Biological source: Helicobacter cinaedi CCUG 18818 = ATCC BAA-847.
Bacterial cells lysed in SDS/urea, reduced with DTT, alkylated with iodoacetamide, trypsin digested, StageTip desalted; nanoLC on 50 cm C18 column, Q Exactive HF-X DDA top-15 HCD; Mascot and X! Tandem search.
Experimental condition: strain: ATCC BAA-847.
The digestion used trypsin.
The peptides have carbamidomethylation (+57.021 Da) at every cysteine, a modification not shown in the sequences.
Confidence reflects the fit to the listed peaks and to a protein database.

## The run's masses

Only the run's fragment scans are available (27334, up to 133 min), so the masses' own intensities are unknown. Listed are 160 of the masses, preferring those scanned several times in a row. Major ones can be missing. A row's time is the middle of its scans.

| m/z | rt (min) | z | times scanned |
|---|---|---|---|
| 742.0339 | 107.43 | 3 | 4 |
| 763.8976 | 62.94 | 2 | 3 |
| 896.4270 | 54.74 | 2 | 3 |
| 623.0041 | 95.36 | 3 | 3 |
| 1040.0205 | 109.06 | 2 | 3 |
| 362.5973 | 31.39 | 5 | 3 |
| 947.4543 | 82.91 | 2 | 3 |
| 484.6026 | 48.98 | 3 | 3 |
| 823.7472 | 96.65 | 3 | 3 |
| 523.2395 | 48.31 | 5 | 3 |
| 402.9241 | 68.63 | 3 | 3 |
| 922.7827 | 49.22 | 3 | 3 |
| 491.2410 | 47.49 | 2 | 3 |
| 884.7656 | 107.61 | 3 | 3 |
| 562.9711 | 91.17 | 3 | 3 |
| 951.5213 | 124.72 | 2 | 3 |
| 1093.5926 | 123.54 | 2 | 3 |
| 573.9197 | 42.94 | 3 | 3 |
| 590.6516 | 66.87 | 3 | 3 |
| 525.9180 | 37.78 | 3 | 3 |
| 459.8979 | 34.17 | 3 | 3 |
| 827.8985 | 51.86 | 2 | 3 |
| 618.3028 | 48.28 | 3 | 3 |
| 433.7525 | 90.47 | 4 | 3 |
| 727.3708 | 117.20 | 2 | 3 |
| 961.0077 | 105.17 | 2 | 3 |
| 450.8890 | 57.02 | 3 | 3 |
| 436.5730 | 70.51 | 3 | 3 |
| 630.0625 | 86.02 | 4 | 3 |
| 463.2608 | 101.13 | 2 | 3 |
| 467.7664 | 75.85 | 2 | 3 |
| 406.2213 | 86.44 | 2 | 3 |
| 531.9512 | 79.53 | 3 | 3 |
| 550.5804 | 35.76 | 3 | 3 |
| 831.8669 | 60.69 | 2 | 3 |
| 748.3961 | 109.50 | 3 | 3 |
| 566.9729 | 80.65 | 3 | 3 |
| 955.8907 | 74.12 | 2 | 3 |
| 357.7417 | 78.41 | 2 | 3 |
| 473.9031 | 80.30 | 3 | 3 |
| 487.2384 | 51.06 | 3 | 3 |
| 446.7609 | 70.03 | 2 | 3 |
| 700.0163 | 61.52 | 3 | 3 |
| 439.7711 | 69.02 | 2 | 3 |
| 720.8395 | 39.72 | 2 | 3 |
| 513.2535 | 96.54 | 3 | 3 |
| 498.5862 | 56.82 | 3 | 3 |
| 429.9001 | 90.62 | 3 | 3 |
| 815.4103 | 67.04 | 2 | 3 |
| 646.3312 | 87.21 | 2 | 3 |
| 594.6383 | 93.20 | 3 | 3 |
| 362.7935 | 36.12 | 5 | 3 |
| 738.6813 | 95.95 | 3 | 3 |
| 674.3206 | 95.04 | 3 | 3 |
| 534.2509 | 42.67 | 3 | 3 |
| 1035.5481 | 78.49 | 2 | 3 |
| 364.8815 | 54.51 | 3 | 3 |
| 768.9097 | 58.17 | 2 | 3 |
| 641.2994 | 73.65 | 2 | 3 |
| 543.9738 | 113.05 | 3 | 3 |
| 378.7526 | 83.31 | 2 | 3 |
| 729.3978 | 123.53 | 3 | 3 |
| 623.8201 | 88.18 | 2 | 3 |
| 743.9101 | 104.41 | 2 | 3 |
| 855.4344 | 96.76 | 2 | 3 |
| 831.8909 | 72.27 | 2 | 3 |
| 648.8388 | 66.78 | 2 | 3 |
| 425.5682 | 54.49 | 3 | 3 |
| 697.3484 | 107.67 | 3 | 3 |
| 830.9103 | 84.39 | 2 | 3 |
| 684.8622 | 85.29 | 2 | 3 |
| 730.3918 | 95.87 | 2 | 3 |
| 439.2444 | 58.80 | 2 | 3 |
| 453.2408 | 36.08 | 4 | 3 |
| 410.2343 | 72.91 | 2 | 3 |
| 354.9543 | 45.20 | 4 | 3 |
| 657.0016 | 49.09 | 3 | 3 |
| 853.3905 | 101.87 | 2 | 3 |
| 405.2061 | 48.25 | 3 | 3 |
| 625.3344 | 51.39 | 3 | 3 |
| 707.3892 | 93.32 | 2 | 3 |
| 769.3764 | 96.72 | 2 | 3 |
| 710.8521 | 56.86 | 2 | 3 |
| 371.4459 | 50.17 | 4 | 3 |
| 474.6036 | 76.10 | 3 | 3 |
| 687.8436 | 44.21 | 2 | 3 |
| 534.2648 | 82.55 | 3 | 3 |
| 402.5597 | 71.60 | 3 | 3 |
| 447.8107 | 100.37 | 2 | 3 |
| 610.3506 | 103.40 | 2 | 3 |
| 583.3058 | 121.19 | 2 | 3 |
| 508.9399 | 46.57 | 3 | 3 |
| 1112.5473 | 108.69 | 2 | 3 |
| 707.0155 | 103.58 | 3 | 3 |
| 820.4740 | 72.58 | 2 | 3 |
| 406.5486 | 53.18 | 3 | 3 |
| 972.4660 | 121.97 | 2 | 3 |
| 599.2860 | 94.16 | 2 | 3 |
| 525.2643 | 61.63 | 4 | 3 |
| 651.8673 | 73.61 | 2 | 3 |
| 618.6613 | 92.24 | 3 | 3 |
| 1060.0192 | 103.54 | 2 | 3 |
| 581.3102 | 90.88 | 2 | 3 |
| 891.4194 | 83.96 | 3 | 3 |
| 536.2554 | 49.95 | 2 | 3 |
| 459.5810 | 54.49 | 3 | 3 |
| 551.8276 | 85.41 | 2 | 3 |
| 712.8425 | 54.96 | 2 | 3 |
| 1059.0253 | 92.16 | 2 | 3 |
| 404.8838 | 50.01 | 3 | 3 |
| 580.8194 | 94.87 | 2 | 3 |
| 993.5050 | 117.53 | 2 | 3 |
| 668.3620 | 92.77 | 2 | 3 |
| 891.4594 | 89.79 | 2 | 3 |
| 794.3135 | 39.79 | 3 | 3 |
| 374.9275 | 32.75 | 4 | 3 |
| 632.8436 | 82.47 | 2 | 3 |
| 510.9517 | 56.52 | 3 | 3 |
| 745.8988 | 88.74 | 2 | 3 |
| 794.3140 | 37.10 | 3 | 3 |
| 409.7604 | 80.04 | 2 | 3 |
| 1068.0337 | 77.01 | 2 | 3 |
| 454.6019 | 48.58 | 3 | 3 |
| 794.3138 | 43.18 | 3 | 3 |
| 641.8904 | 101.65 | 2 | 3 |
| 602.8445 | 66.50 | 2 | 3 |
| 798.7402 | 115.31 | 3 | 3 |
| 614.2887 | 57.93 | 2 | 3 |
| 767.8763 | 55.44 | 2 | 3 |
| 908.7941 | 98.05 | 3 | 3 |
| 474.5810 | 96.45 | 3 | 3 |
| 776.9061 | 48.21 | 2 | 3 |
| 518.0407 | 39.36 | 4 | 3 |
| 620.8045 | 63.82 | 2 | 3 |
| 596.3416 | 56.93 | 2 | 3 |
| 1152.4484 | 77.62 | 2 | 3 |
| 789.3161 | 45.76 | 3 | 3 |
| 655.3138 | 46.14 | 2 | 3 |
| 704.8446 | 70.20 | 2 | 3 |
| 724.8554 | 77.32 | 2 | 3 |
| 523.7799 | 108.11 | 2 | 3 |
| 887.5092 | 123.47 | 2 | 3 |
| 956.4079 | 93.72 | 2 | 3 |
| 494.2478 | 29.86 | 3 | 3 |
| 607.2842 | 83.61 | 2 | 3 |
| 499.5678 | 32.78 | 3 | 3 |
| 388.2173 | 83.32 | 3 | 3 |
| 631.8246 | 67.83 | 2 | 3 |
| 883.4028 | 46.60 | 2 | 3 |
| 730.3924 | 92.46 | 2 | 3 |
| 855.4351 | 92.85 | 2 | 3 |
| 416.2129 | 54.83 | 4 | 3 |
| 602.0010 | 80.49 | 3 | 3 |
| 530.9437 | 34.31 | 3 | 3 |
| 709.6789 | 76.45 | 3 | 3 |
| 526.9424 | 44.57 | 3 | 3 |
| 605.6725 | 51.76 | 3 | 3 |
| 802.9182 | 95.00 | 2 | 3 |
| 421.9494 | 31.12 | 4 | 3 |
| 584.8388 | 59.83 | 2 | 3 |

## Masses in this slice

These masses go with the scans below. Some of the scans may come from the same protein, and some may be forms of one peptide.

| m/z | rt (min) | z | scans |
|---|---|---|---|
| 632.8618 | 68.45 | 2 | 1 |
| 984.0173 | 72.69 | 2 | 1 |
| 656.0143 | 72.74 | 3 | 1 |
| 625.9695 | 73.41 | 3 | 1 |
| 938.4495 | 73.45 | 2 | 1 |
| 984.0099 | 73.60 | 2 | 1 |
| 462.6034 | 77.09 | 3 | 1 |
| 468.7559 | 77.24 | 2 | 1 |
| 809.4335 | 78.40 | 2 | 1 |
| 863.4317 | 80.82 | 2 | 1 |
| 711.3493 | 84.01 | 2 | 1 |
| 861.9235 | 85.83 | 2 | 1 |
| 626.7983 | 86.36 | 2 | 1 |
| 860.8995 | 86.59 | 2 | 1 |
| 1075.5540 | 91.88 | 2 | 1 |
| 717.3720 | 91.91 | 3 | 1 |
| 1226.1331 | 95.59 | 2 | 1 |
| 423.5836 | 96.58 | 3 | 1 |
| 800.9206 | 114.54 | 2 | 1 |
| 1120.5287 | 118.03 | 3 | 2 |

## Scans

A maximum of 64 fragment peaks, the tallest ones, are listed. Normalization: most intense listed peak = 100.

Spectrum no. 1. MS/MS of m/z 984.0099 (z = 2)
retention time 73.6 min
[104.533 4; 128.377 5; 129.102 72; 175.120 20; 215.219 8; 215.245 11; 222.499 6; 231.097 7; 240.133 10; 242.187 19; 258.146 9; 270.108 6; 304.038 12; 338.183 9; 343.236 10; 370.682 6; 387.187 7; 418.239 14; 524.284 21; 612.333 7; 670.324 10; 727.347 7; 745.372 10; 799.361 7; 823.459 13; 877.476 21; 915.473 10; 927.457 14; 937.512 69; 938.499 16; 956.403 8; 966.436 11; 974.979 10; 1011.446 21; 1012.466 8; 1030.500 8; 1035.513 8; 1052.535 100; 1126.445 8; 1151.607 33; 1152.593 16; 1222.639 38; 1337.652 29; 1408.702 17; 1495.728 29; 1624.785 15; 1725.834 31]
Ranking: {"IKTESADAVN(+0.98)NSLVSVYR": "95%"}
Ions assigned: y1 (175.12), y2 (338.18), y4 (524.28), y7 (823.46), y8 (937.51), y9 (1052.54), y10 (1151.61), y11 (1222.64), y12 (1337.65), y13 (1408.70), y14 (1495.73), y15 (1624.79), y16 (1725.83), y17++ (927.46), b2 (242.19), b3 (343.24), b7 (745.37), b9 (915.47), b10 (1030.50), y9-NH3 (1035.51), b6-H2O (612.33), int TE (231.10)

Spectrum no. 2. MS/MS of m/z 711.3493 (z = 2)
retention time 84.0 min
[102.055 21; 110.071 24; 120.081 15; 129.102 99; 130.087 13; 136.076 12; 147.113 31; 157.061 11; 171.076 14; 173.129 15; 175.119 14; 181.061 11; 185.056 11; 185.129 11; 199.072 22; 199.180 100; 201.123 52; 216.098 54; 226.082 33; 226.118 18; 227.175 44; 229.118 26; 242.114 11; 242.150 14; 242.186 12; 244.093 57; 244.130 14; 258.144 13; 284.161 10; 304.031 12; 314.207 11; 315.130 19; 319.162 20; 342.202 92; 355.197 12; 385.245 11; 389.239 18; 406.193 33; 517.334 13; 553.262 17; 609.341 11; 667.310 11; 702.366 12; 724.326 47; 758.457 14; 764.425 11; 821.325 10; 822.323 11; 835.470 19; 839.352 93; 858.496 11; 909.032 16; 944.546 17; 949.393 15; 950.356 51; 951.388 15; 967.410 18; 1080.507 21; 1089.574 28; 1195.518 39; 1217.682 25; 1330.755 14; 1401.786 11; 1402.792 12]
Ranking: {"LLDLQN(+0.98)GNFSGDK": "99%"}
Ions assigned: y1 (147.11), y3 (319.16), y4 (406.19), y5 (553.26), y6 (667.31), y7 (724.33), y8 (839.35), y9 (967.41), y11 (1195.52), b2 (227.18), b3 (342.20), y1-H2O (129.10), y1-NH3 (130.09), y2-H2O (244.13), y8-NH3 (822.32), y9-H2O (949.39), a2 (199.18), a3 (314.21), int LD-CO (201.12), int QN(+0.98)-CO (216.10), int LD (229.12), int LQ (242.15), int QN(+0.98) (244.09), imm. F (120.08)

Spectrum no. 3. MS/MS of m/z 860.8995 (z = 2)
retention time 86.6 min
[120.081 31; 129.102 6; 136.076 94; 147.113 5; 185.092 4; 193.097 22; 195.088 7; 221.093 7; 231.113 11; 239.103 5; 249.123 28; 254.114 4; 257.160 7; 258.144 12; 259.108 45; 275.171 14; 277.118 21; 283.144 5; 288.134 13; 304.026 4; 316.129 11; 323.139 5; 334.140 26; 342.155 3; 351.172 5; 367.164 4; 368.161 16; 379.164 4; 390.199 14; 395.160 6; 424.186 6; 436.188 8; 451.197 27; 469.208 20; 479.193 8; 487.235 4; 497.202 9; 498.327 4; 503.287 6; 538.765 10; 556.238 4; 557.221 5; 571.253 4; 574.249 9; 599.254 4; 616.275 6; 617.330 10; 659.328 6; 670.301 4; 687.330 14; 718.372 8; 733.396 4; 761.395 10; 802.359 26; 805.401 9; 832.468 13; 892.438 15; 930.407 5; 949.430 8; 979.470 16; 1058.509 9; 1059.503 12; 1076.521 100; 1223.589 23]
Ranking: {"EFGYFPSSSTNIDQK isolated at M+1": "99%"}
Ions assigned: y1 (147.11), y2 (275.17), y3 (390.20), y4 (503.29), y5 (617.33), y6 (718.37), y7 (805.40), y8 (892.44), y9 (979.47), y10 (1076.52), y10++ (538.77), y11 (1223.59), b2 (277.12), b3 (334.14), b4 (497.20), y1-H2O (129.10), y2-H2O (257.16), y2-NH3 (258.14), y10-H2O (1058.51), y10-NH3 (1059.50), b2-H2O (259.11), b3-H2O (316.13), b4-H2O (479.19), a2 (249.12), a4 (469.21), int PS (185.09), int GY-CO (193.10), int GY (221.09), int FGY (368.16), int PSSSTN (574.25), imm. F (120.08), imm. Y (136.08)

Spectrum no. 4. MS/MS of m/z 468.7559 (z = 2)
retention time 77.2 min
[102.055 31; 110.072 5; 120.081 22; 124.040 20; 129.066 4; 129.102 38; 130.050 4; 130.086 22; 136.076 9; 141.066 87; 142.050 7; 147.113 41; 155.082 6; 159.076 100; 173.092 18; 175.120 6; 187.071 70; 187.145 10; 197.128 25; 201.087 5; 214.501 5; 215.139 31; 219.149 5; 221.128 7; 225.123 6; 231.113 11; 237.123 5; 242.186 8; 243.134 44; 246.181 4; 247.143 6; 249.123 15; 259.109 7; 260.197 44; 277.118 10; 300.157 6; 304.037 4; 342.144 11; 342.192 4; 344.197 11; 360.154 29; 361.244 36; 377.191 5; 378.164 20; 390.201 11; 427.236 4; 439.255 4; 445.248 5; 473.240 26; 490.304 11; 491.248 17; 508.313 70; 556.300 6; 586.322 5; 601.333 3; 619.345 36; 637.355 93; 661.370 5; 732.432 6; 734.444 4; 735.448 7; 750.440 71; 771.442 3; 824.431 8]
Ranking: {"GEIEFTLK": "99%"}
Ions assigned: y1 (147.11), y2 (260.20), y3 (361.24), y4 (508.31), y5 (637.36), y6 (750.44), b2 (187.07), b3 (300.16), y1-H2O (129.10), y1-NH3 (130.09), y2-H2O (242.19), y4-H2O (490.30), y5-H2O (619.35), y6-H2O (732.43), a2 (159.08), int TL-CO (187.15), int TL-H2O (197.13), int TL (215.14), int FT-CO (221.13), int EI-H2O (225.12), int FT-H2O (231.11), int EI (243.13), int FT (249.12), int EF-H2O (259.11), int EF (277.12), int EFT-H2O (360.15), int EFT (378.16), int IEF (390.20), int IEFT (491.25), imm. E (102.06), imm. F (120.08)

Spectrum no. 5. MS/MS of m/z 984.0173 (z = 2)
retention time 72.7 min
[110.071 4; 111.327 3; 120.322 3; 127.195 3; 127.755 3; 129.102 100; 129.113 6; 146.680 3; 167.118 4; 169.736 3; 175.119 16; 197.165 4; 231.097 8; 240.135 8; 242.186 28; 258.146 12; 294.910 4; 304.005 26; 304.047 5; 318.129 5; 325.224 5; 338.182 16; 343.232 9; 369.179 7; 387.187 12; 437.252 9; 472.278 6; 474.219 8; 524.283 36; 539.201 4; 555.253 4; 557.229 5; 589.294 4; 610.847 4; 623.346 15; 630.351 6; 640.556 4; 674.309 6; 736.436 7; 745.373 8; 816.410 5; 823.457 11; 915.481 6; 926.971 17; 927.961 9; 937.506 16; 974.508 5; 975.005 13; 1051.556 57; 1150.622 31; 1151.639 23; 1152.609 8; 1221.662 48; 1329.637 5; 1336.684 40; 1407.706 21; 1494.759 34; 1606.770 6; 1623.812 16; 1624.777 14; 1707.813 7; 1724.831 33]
Ranking: {"IKTESADAVNNSLVSVYR isolated at M+1": "99%"}
Ions assigned: y1 (175.12), y2 (338.18), y3 (437.25), y4 (524.28), y5 (623.35), y6 (736.44), y7 (823.46), y8 (937.51), y9 (1051.56), y10 (1150.62), y11 (1221.66), y12 (1336.68), y13 (1407.71), y14 (1494.76), y15 (1623.81), y16 (1724.83), y17++ (926.97), b2 (242.19), b3 (343.23), b4 (472.28), b6 (630.35), b7 (745.37), b8 (816.41), b9 (915.48), y15-NH3 (1606.77), y16-NH3 (1707.81), b3-H2O (325.22), precursor-H2O++ (974.51), precursor-NH3++ (975.01), int TE (231.10), int TES (318.13), imm. R (129.11)

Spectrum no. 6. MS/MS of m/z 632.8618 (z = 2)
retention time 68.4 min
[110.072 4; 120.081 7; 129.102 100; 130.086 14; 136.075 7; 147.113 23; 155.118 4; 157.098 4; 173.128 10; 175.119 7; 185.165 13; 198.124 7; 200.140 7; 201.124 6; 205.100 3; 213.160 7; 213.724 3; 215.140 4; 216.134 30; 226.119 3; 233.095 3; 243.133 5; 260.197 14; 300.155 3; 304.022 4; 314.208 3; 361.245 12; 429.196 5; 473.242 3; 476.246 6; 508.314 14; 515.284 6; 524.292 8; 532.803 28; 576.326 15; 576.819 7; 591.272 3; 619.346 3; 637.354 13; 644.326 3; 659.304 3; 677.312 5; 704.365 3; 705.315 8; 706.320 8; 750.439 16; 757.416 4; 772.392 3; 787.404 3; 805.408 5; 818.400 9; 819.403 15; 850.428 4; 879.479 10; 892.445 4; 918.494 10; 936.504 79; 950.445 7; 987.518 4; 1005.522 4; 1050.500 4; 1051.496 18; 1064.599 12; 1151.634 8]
Relative to scan 4, the neutral mass is about 328.21 Da heavier. Recurring here: scan 4's y1, y2, y3, y4, y5 and y6. Shifted by that mass: that scan's b2 to 515.28 (b5 here).
Ranking: {"LSKGEIEFTLK": "99%"}
Ions assigned: y1 (147.11), y2 (260.20), y3 (361.25), y4 (508.31), y5 (637.35), y6 (750.44), y7 (879.48), y8 (936.50), y9 (1064.60), y9++ (532.80), y10 (1151.63), b2 (201.12), b5 (515.28), b7 (757.42), b9 (1005.52), y1-H2O (129.10), y1-NH3 (130.09), y5-H2O (619.35), y8-H2O (918.49), y9-NH3++ (524.29), b9-H2O (987.52), a2 (173.13), int SK-H2O (198.12), int TL (215.14), int SK (216.13), int EI (243.13), int GEI (300.16), int GEIE (429.20), imm. F (120.08)
Apparently also in the isolation window: VLTMLNDTAER/2 at m/z 631.82, with y1 (175.12), b2 (213.16), b3 (314.21), y4 (476.25), y5 (591.27), y6 (705.32), b7 (787.40), y7 (818.40)

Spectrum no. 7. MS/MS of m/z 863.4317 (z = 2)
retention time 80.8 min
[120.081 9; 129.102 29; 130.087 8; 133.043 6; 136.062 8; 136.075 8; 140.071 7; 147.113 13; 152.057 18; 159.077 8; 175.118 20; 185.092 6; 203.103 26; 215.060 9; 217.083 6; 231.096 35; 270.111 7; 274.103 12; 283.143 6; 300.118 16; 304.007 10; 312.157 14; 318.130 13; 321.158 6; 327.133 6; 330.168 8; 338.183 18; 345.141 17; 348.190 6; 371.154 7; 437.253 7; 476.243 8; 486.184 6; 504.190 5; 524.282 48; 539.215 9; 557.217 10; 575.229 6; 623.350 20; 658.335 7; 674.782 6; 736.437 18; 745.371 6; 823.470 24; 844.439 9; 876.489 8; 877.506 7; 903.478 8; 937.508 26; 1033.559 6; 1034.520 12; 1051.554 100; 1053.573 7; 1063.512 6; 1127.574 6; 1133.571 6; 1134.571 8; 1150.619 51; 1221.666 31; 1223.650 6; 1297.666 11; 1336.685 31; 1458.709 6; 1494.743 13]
Ranking: {"TESADAVNNSLVSVYR isolated at M+1": "99%"}
Ions assigned: y1 (175.12), y2 (338.18), y3 (437.25), y4 (524.28), y5 (623.35), y6 (736.44), y7 (823.47), y8 (937.51), y9 (1051.55), y10 (1150.62), y11 (1221.67), y12 (1336.69), y14 (1494.74), b2 (231.10), b3 (318.13), b5 (504.19), b6 (575.23), y2-NH3 (321.16), y9-NH3 (1034.52), b3-H2O (300.12), b4-H2O (371.15), b5-H2O (486.18), b6-H2O (557.22), a2 (203.10), int SA (159.08), int ES (217.08), int SAD (274.10), int SADA (345.14), imm. Y (136.08)

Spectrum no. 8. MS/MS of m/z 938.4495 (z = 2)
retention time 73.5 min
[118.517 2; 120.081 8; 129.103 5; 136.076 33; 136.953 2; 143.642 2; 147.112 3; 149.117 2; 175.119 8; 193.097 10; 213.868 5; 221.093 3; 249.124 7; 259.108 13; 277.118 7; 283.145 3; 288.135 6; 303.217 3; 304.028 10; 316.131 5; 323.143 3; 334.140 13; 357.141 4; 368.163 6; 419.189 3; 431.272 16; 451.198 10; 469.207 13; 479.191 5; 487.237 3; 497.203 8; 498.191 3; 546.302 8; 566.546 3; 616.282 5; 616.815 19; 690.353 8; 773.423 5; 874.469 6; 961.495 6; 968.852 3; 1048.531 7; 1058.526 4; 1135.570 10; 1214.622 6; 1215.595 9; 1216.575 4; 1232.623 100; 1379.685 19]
Ranking: {"EFGYFPSSSTNIDQKR": "99%"}
Ions assigned: y1 (175.12), y2 (303.22), y3 (431.27), y4 (546.30), y6 (773.42), y7 (874.47), y8 (961.50), y9 (1048.53), y10 (1135.57), y11 (1232.62), y11++ (616.82), y12 (1379.69), y12++ (690.35), b2 (277.12), b3 (334.14), b4 (497.20), y11-H2O (1214.62), y11-NH3 (1215.60), b2-H2O (259.11), b3-H2O (316.13), b4-H2O (479.19), a2 (249.12), a4 (469.21), int GY-CO (193.10), int GY (221.09), int FGY (368.16), int FPSS (419.19), imm. F (120.08), imm. Y (136.08)

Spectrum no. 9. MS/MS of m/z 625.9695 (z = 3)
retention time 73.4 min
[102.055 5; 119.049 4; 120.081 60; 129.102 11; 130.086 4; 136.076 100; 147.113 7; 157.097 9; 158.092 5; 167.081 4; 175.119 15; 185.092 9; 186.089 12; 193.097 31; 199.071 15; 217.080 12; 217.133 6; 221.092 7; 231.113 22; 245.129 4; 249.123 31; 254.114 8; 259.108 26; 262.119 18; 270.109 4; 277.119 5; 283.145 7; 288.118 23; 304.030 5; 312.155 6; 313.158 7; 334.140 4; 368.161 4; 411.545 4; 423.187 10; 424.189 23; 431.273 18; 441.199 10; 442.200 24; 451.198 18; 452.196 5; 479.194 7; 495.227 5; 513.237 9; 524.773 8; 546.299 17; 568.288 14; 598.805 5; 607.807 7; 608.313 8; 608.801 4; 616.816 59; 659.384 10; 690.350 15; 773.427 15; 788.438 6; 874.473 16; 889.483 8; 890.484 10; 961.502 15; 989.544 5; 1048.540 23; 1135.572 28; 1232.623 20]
Same neutral mass as scan 8, at another charge and at about the same time. The peaks in common include that scan's y6, y7, y8, y9, y10, y11, y11++ and y12++.
Ranking: {"EFGYFPSSSTNIDQKR": "99%"}
Ions assigned: y1 (175.12), y3 (431.27), y4 (546.30), y5 (659.38), y6 (773.43), y7 (874.47), y8 (961.50), y9 (1048.54), y9++ (524.77), y10 (1135.57), y10++ (568.29), y11 (1232.62), y11++ (616.82), y12++ (690.35), b2 (277.12), b3 (334.14), y1-NH3 (158.09), y11-H2O++ (607.81), b2-H2O (259.11), b4-H2O (479.19), a1 (102.06), a2 (249.12), int PS-CO (157.10), int PS-H2O (167.08), int PS (185.09), int GY-CO (193.10), int FP-CO (217.13), int GY (221.09), int FP (245.13), int FGY (368.16), int YFPS (495.23), imm. F (120.08), imm. Y (136.08), y11-H2O++ isotope (608.31)

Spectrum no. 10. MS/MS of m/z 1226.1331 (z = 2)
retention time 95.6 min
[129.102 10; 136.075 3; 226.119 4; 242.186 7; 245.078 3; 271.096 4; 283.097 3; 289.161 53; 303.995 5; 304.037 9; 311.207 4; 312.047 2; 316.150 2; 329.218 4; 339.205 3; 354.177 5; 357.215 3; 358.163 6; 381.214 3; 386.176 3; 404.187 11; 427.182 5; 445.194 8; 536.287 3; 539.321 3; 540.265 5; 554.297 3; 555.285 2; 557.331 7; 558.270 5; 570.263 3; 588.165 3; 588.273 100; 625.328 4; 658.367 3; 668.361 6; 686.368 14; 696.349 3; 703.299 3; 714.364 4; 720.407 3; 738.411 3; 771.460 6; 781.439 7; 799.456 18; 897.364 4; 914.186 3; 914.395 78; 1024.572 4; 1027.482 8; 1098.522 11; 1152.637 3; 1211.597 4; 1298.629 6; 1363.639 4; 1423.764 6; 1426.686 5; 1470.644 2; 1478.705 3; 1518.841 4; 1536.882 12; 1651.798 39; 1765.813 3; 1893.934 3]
Ranking: unknown

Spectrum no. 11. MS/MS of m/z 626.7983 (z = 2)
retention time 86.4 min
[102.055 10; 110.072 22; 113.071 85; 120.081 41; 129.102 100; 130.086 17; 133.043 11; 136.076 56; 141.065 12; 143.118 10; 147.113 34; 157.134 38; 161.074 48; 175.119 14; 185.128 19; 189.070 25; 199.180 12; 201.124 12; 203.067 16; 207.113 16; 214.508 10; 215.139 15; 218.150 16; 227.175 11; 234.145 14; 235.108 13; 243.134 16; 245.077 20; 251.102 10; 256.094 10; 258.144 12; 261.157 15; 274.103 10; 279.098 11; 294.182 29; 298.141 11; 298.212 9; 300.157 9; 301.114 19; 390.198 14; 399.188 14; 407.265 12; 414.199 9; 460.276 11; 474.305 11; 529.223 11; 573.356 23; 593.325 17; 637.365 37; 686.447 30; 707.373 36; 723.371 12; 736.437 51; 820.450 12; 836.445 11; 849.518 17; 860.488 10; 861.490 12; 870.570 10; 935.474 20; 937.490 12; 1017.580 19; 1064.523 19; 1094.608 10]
Ranking: {"GMEDINGEIFK": "99%"}
Ions assigned: y1 (147.11), y2 (294.18), y3 (407.27), y5 (593.33), y6 (707.37), y7 (820.45), y8 (935.47), y9 (1064.52), b2 (189.07), y1-H2O (129.10), y1-NH3 (130.09), a2 (161.07), int GEI (300.16), int NGE (301.11), int INGE (414.20), imm. E (102.06), imm. F (120.08)
Apparently also in the isolation window: ASDEIVYIVSR/2 at m/z 626.33, with y1 (175.12), b3 (274.10), y4 (474.31), y5 (637.37), y6 (736.44), y7 (849.52)

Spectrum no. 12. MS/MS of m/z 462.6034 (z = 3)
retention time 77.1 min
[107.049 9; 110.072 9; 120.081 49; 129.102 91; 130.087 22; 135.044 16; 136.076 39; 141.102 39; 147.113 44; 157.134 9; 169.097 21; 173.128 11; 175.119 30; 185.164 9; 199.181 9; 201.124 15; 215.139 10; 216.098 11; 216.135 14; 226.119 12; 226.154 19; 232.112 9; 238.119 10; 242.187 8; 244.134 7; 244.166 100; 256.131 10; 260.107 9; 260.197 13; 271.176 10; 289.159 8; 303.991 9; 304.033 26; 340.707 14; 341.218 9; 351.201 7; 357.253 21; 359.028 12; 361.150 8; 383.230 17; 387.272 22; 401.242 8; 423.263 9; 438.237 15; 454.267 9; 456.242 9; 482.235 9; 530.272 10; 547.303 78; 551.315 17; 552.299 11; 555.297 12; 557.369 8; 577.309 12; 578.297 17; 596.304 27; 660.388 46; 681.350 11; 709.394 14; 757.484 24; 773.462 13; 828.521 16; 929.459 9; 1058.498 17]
Ranking: {"QQDKLIICVIR": "99%"}
Ions assigned: y1 (175.12), y3 (387.27), y4 (547.30), y5 (660.39), y2-NH3 (271.18), y4-NH3 (530.27), b4-H2O (482.24), b5-NH3 (596.30), b6-NH3 (709.39)
Apparently also in the isolation window: LSKETFEEYLK/3 at m/z 462.91, with y1 (147.11), b2 (201.12), y2 (260.20), y3 (423.26), y4 (552.30), y5 (681.35), y7 (929.46), y8 (1058.50)

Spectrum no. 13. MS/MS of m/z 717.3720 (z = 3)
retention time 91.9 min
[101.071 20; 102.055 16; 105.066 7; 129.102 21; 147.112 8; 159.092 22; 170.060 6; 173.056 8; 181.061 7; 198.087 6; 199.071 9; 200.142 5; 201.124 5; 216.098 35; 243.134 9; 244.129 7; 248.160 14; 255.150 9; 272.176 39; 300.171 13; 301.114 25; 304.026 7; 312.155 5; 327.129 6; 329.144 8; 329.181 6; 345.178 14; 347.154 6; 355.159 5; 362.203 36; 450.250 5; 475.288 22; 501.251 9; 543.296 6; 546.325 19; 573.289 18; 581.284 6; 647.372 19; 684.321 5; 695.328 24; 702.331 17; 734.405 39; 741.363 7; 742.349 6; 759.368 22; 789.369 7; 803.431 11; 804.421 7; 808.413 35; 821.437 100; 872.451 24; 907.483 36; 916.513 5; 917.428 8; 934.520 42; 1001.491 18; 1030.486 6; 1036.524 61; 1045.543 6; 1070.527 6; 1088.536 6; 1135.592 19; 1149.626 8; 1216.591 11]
Ranking: {"WIKDSELESQLSSTALNTK": "99%"}
Ions assigned: y1 (147.11), y2 (248.16), y3 (362.20), y4 (475.29), y5 (546.33), y6 (647.37), y7 (734.41), y8 (821.44), y9 (934.52), b2 (300.17), b4 (543.30), b6 (759.37), b7 (872.45), b8 (1001.49), b8++ (501.25), b9 (1088.54), b10 (1216.59), y1-H2O (129.10), y3-NH3 (345.18), y8-H2O (803.43), y9-H2O (916.51), y10-NH3 (1045.54), b6-H2O (741.36), a2 (272.18), int SQ-H2O (198.09), int LS (201.12), int SQ (216.10), int EL (243.13), int KD (244.13), int SQL (329.18), int SSTA (347.15), imm. Q (101.07), imm. E (102.06), imm. W (159.09)
Apparently also in the isolation window: GDQVEVINMQFR/2 at m/z 718.35, with b2 (173.06), b3 (301.11), y3 (450.25), y4 (581.28), y5 (695.33), y6 (808.41), y7 (907.48), y8 (1036.52), y9 (1135.59)

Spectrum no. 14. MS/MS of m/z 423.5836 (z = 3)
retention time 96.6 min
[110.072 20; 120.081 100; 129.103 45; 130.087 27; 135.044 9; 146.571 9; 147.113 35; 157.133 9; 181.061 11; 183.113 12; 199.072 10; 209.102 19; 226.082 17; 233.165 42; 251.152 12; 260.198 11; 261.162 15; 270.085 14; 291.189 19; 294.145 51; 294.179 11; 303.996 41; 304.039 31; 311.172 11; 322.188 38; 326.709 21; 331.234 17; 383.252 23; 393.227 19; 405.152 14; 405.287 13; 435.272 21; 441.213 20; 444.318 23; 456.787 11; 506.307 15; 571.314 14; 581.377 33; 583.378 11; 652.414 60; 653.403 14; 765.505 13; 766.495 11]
Ranking: {"ENLFIAHLALK": "99%"}
Ions assigned: y1 (147.11), y2 (260.20), y3 (331.23), y4 (444.32), y5 (581.38), y5++ (291.19), y6 (652.41), y6++ (326.71), y7 (765.51), y7++ (383.25), y8++ (456.79), y1-H2O (129.10), y1-NH3 (130.09), b2-H2O (226.08), int AH (209.10), int LF-CO (233.17), int HL (251.15), int LF (261.16), int IAH (322.19), int AHLA (393.23), int IAHL (435.27), imm. H (110.07), imm. F (120.08)

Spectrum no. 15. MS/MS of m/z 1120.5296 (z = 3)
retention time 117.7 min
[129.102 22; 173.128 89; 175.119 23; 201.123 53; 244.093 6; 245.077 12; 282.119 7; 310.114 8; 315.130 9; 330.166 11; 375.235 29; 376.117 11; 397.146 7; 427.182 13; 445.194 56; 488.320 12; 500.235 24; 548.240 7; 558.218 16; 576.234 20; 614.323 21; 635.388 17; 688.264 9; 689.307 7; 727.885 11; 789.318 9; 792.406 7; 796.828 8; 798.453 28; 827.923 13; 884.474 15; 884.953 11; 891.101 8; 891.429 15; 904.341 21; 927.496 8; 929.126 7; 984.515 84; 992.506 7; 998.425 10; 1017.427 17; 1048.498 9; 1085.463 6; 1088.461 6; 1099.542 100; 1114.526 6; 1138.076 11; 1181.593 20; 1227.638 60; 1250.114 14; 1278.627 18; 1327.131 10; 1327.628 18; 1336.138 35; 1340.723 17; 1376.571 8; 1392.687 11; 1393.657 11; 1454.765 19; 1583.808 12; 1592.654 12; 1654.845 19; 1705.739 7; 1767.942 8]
Ranking: no reliable match

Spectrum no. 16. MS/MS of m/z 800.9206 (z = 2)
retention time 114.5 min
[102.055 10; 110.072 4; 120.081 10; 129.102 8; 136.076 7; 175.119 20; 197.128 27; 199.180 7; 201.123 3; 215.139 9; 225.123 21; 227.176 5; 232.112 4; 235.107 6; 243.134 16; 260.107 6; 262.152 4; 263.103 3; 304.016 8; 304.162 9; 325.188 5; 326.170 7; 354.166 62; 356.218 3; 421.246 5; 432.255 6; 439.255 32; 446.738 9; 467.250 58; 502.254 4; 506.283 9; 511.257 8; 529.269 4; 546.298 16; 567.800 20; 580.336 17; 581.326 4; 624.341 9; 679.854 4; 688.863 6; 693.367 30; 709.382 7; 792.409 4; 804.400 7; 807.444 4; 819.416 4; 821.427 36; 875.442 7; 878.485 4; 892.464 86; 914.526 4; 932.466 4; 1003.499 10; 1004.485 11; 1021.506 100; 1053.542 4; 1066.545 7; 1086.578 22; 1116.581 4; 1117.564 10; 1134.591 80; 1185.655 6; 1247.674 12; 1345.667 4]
Ranking: {"(-17.03)-QIEILEAQFNKER": "99%"}
Ions assigned: y1 (175.12), y2 (304.16), y3 (432.26), y4 (546.30), y5 (693.37), y6 (821.43), y7 (892.46), y7++ (446.74), y8 (1021.51), y8++ (511.26), y9 (1134.59), y9++ (567.80), y10 (1247.67), y10++ (624.34), y11++ (688.86), b2 (225.12), b3 (354.17), b4 (467.25), b5 (580.34), b6 (709.38), y4-NH3 (529.27), y6-NH3 (804.40), y7-NH3 (875.44), y8-H2O (1003.50), y8-NH3 (1004.49), y8-H2O++ (502.25), y9-H2O (1116.58), y9-NH3 (1117.56), y11-H2O++ (679.85), a2 (197.13), a3 (326.17), a4 (439.26), precursor-NH3++ (792.41), int IL-CO (199.18), int IE-CO (215.14), int IL (227.18), int IE (243.13), int IEI (356.22), imm. E (102.06), imm. F (120.08)

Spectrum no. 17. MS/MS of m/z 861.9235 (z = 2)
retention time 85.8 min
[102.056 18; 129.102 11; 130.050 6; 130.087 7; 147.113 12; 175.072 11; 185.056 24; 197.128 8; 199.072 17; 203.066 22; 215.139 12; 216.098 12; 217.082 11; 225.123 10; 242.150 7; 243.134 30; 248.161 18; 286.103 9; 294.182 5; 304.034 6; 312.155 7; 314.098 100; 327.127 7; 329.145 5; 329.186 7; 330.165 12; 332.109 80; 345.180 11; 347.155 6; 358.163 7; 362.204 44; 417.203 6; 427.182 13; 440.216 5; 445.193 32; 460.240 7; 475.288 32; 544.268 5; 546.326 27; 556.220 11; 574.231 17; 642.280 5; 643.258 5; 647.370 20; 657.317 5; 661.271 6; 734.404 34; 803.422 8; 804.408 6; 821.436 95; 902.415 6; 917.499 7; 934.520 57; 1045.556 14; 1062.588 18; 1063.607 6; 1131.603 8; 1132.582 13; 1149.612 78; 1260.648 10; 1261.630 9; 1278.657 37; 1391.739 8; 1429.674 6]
Relative to scan 13, the neutral mass is about 427.26 Da lighter. Shared peaks include scan 13's y2, y3, y4, y5, y6, y7, y8 and y9. Shifted by that mass: scan 13's b6 to 332.11 (b3 here), b7 to 445.19 (b4 here), b8 to 574.23 (b5 here), b9 to 661.27 (b6 here).
Ranking: {"DSELESQLSSTALNTK": "99%"}
Ions assigned: y1 (147.11), y2 (248.16), y3 (362.20), y4 (475.29), y5 (546.33), y6 (647.37), y7 (734.40), y8 (821.44), y9 (934.52), y10 (1062.59), y11 (1149.61), y12 (1278.66), y13 (1391.74), y15++ (804.41), b2 (203.07), b3 (332.11), b4 (445.19), b5 (574.23), b6 (661.27), b8 (902.42), y1-H2O (129.10), y1-NH3 (130.09), y3-NH3 (345.18), y8-H2O (803.42), y9-NH3 (917.50), y10-NH3 (1045.56), y11-H2O (1131.60), y11-NH3 (1132.58), y12-H2O (1260.65), y12-NH3 (1261.63), b2-H2O (185.06), b3-H2O (314.10), b4-H2O (427.18), b5-H2O (556.22), b6-H2O (643.26), a2 (175.07), int SE-H2O (199.07), int EL-CO (215.14), int SQ (216.10), int SE (217.08), int EL-H2O (225.12), int QL (242.15), int EL (243.13), int SEL-H2O (312.16), int SEL (330.17), int SSTA (347.16), imm. E (102.06)

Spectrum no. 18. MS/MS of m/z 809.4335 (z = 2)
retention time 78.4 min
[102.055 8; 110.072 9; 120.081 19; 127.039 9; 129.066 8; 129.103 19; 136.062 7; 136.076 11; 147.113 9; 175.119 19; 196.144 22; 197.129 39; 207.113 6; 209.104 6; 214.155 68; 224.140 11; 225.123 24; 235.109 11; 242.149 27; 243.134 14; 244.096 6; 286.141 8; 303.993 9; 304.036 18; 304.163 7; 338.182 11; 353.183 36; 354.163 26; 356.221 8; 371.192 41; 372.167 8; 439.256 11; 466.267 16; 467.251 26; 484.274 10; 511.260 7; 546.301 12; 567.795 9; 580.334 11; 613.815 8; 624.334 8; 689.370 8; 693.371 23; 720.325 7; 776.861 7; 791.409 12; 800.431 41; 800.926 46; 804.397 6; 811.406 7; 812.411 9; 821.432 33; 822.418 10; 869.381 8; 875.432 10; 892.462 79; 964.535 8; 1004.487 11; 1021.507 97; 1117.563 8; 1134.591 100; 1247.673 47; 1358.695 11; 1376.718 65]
Compared with scan 16, this peptide measures about 17.03 Da heavier. Recurring here: scan 16's y6, y7, y8, y8++, y9, y9++, y10 and y10++. Shifted by that mass: scan 16's b2 to 242.15, b3 to 371.19, b4 to 484.27.
Ranking: {"QIEILEAQFNKER": "99%"}
Ions assigned: y1 (175.12), y2 (304.16), y4 (546.30), y5 (693.37), y6 (821.43), y7 (892.46), y8 (1021.51), y8++ (511.26), y9 (1134.59), y9++ (567.80), y10 (1247.67), y10++ (624.33), y11 (1376.72), b2 (242.15), b3 (371.19), b4 (484.27), y6-NH3 (804.40), y7-NH3 (875.43), y8-NH3 (1004.49), y9-NH3 (1117.56), y11-H2O (1358.70), b2-H2O (224.14), b2-NH3 (225.12), b3-H2O (353.18), b3-NH3 (354.16), b4-H2O (466.27), b4-NH3 (467.25), b5-NH3 (580.33), a2 (214.16), precursor-H2O++ (800.43), precursor-NH3++ (800.93), int IE (243.13), int IEI (356.22), imm. E (102.06), imm. F (120.08)

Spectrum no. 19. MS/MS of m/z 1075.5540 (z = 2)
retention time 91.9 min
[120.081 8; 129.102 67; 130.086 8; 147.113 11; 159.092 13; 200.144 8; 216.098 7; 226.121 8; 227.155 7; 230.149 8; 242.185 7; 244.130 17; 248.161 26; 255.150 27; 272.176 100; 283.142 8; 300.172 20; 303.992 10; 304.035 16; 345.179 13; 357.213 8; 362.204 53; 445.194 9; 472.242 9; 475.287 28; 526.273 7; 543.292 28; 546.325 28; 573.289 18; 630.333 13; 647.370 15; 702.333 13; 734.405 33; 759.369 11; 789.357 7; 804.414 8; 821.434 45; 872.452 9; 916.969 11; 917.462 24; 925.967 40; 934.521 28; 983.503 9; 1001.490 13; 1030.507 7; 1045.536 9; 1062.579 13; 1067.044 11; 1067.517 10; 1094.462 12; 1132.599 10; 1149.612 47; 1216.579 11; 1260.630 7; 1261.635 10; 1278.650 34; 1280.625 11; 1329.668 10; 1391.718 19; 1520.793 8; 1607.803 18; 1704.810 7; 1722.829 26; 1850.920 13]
Same neutral mass as scan 13, in a different charge state and at about the same time. Shared peaks include scan 13's y2, y3, y4, y5, y6, y7, y8 and y9.
Ranking: {"WIKDSELESQLSSTALNTK": "99%"}
Ions assigned: y1 (147.11), y2 (248.16), y3 (362.20), y4 (475.29), y5 (546.33), y6 (647.37), y7 (734.41), y8 (821.43), y9 (934.52), y10 (1062.58), y11 (1149.61), y12 (1278.65), y13 (1391.72), y14 (1520.79), y15 (1607.80), y15++ (804.41), y16 (1722.83), y17 (1850.92), y17++ (925.97), b2 (300.17), b4 (543.29), b5 (630.33), b6 (759.37), b7 (872.45), b8 (1001.49), b10 (1216.58), b11 (1329.67), y1-H2O (129.10), y1-NH3 (130.09), y2-H2O (230.15), y3-NH3 (345.18), y10-NH3 (1045.54), y11-NH3 (1132.60), y12-H2O (1260.63), y12-NH3 (1261.64), y16-H2O (1704.81), y17-H2O++ (916.97), y17-NH3++ (917.46), b4-NH3 (526.27), a2 (272.18), precursor-NH3++ (1067.04), int SQ (216.10), int IK (242.19), int KD (244.13), int IKD (357.21), int DSEL (445.19), imm. W (159.09)

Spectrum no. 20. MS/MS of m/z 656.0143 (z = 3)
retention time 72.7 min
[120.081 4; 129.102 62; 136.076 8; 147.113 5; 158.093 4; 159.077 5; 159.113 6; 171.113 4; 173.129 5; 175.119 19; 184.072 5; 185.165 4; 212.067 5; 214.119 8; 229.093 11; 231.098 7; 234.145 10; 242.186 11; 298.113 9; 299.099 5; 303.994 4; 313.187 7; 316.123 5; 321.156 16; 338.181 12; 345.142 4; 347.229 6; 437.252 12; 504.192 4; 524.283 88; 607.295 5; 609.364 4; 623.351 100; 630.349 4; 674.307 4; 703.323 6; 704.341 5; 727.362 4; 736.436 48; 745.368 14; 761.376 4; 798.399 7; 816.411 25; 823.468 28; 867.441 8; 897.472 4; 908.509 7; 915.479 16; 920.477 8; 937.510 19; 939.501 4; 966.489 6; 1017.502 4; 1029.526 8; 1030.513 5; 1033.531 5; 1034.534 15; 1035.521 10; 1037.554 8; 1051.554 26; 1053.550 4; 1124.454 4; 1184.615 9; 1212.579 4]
Compared with scan 1, the neutral mass is about 0.98 Da lighter. Recurring here: that scan's b2, b7, b9, y1, y2, y4, y7 and y8. Shifted by that mass: scan 1's b10 to 1029.53, y9 to 1051.55.
Ranking: {"IKTESADAVNNSLVSVYR": "95%"}
Ions assigned: y1 (175.12), y2 (338.18), y3 (437.25), y4 (524.28), y5 (623.35), y6 (736.44), y7 (823.47), y8 (937.51), y9 (1051.55), b2 (242.19), b6 (630.35), b7 (745.37), b8 (816.41), b9 (915.48), b10 (1029.53), y1-NH3 (158.09), y2-NH3 (321.16), y8-NH3 (920.48), y9-NH3 (1034.53), b7-H2O (727.36), b8-H2O (798.40), b9-H2O (897.47), b12-H2O (1212.58), int SA (159.08), int AV (171.11), int VN (214.12), int NN (229.09), int TE (231.10), int NNS-H2O (298.11), int NNS (316.12), int SADA (345.14), imm. Y (136.08)
Apparently also in the isolation window: KFEGEIYVLSK/2 at m/z 656.86, with y1 (147.11), y2 (234.15), y3 (347.23), y5 (609.36), y8 (908.51), b8 (966.49), y9 (1037.55), y10 (1184.62)

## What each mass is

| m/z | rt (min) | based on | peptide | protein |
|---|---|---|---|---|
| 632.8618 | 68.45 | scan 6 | LSKGEIEFTLK | Uncharacterized protein (A0AAI8QH44) |
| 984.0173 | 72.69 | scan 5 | IKTESADAVNNSLVSVYR isolated at M+1 | Uncharacterized protein (A0AAI8QH44) |
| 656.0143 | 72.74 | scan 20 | IKTESADAVNNSLVSVYR | Uncharacterized protein (A0AAI8QH44) |
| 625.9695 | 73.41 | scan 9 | EFGYFPSSSTNIDQKR | Uncharacterized protein (A0AAI8QH44) |
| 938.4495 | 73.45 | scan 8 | EFGYFPSSSTNIDQKR | Uncharacterized protein (A0AAI8QH44) |
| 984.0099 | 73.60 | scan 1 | IKTESADAVN(+0.98)NSLVSVYR | Uncharacterized protein (A0AAI8QH44) |
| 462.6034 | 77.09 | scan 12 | QQDKLIICVIR | Toxin-antitoxin system, toxin component, RelE domain protein (A0ABN0BD83) |
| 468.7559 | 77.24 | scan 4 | GEIEFTLK | Uncharacterized protein (A0AAI8QH44) |
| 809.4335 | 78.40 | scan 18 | QIEILEAQFNKER | Uncharacterized protein (A0AAI8QH44) |
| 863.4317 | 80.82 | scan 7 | TESADAVNNSLVSVYR isolated at M+1 | Uncharacterized protein (A0AAI8QH44) |
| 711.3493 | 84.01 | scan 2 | LLDLQN(+0.98)GNFSGDK | Toxin-antitoxin system, toxin component, RelE domain protein (A0ABN0BD83) |
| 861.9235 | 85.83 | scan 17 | DSELESQLSSTALNTK | Uncharacterized protein (A0AAI8QH44) |
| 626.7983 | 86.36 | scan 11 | GMEDINGEIFK | Uncharacterized protein (A0AAI8QH44) |
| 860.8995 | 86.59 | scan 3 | EFGYFPSSSTNIDQK isolated at M+1 | Uncharacterized protein (A0AAI8QH44) |
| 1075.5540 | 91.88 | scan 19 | WIKDSELESQLSSTALNTK | Uncharacterized protein (A0AAI8QH44) |
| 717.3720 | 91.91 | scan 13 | WIKDSELESQLSSTALNTK | Uncharacterized protein (A0AAI8QH44) |
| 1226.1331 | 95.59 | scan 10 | unknown | - |
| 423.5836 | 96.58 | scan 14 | ENLFIAHLALK | Toxin-antitoxin system, toxin component, RelE domain protein (A0ABN0BD83) |
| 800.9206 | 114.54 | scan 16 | (-17.03)-QIEILEAQFNKER | Uncharacterized protein (A0AAI8QH44) |
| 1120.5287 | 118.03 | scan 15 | unknown | - |

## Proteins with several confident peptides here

- Scans 1, 3, 4, 5, 6, 7, 8, 9, 11, 13, 16, 17, 18, 19 and 20: 10 peptides of Uncharacterized protein (HCBAA847_1116, A0AAI8QH44). These scans cover residues 45-55, 59-108, 124-139 and 159-169 of its 175 residues.
- Scans 2, 12 and 14: 3 peptides of Toxin-antitoxin system, toxin component, RelE domain protein (HCCG_01964, A0ABN0BD83). These scans cover residues 11-21, 30-42 and 66-76 of its 85 residues.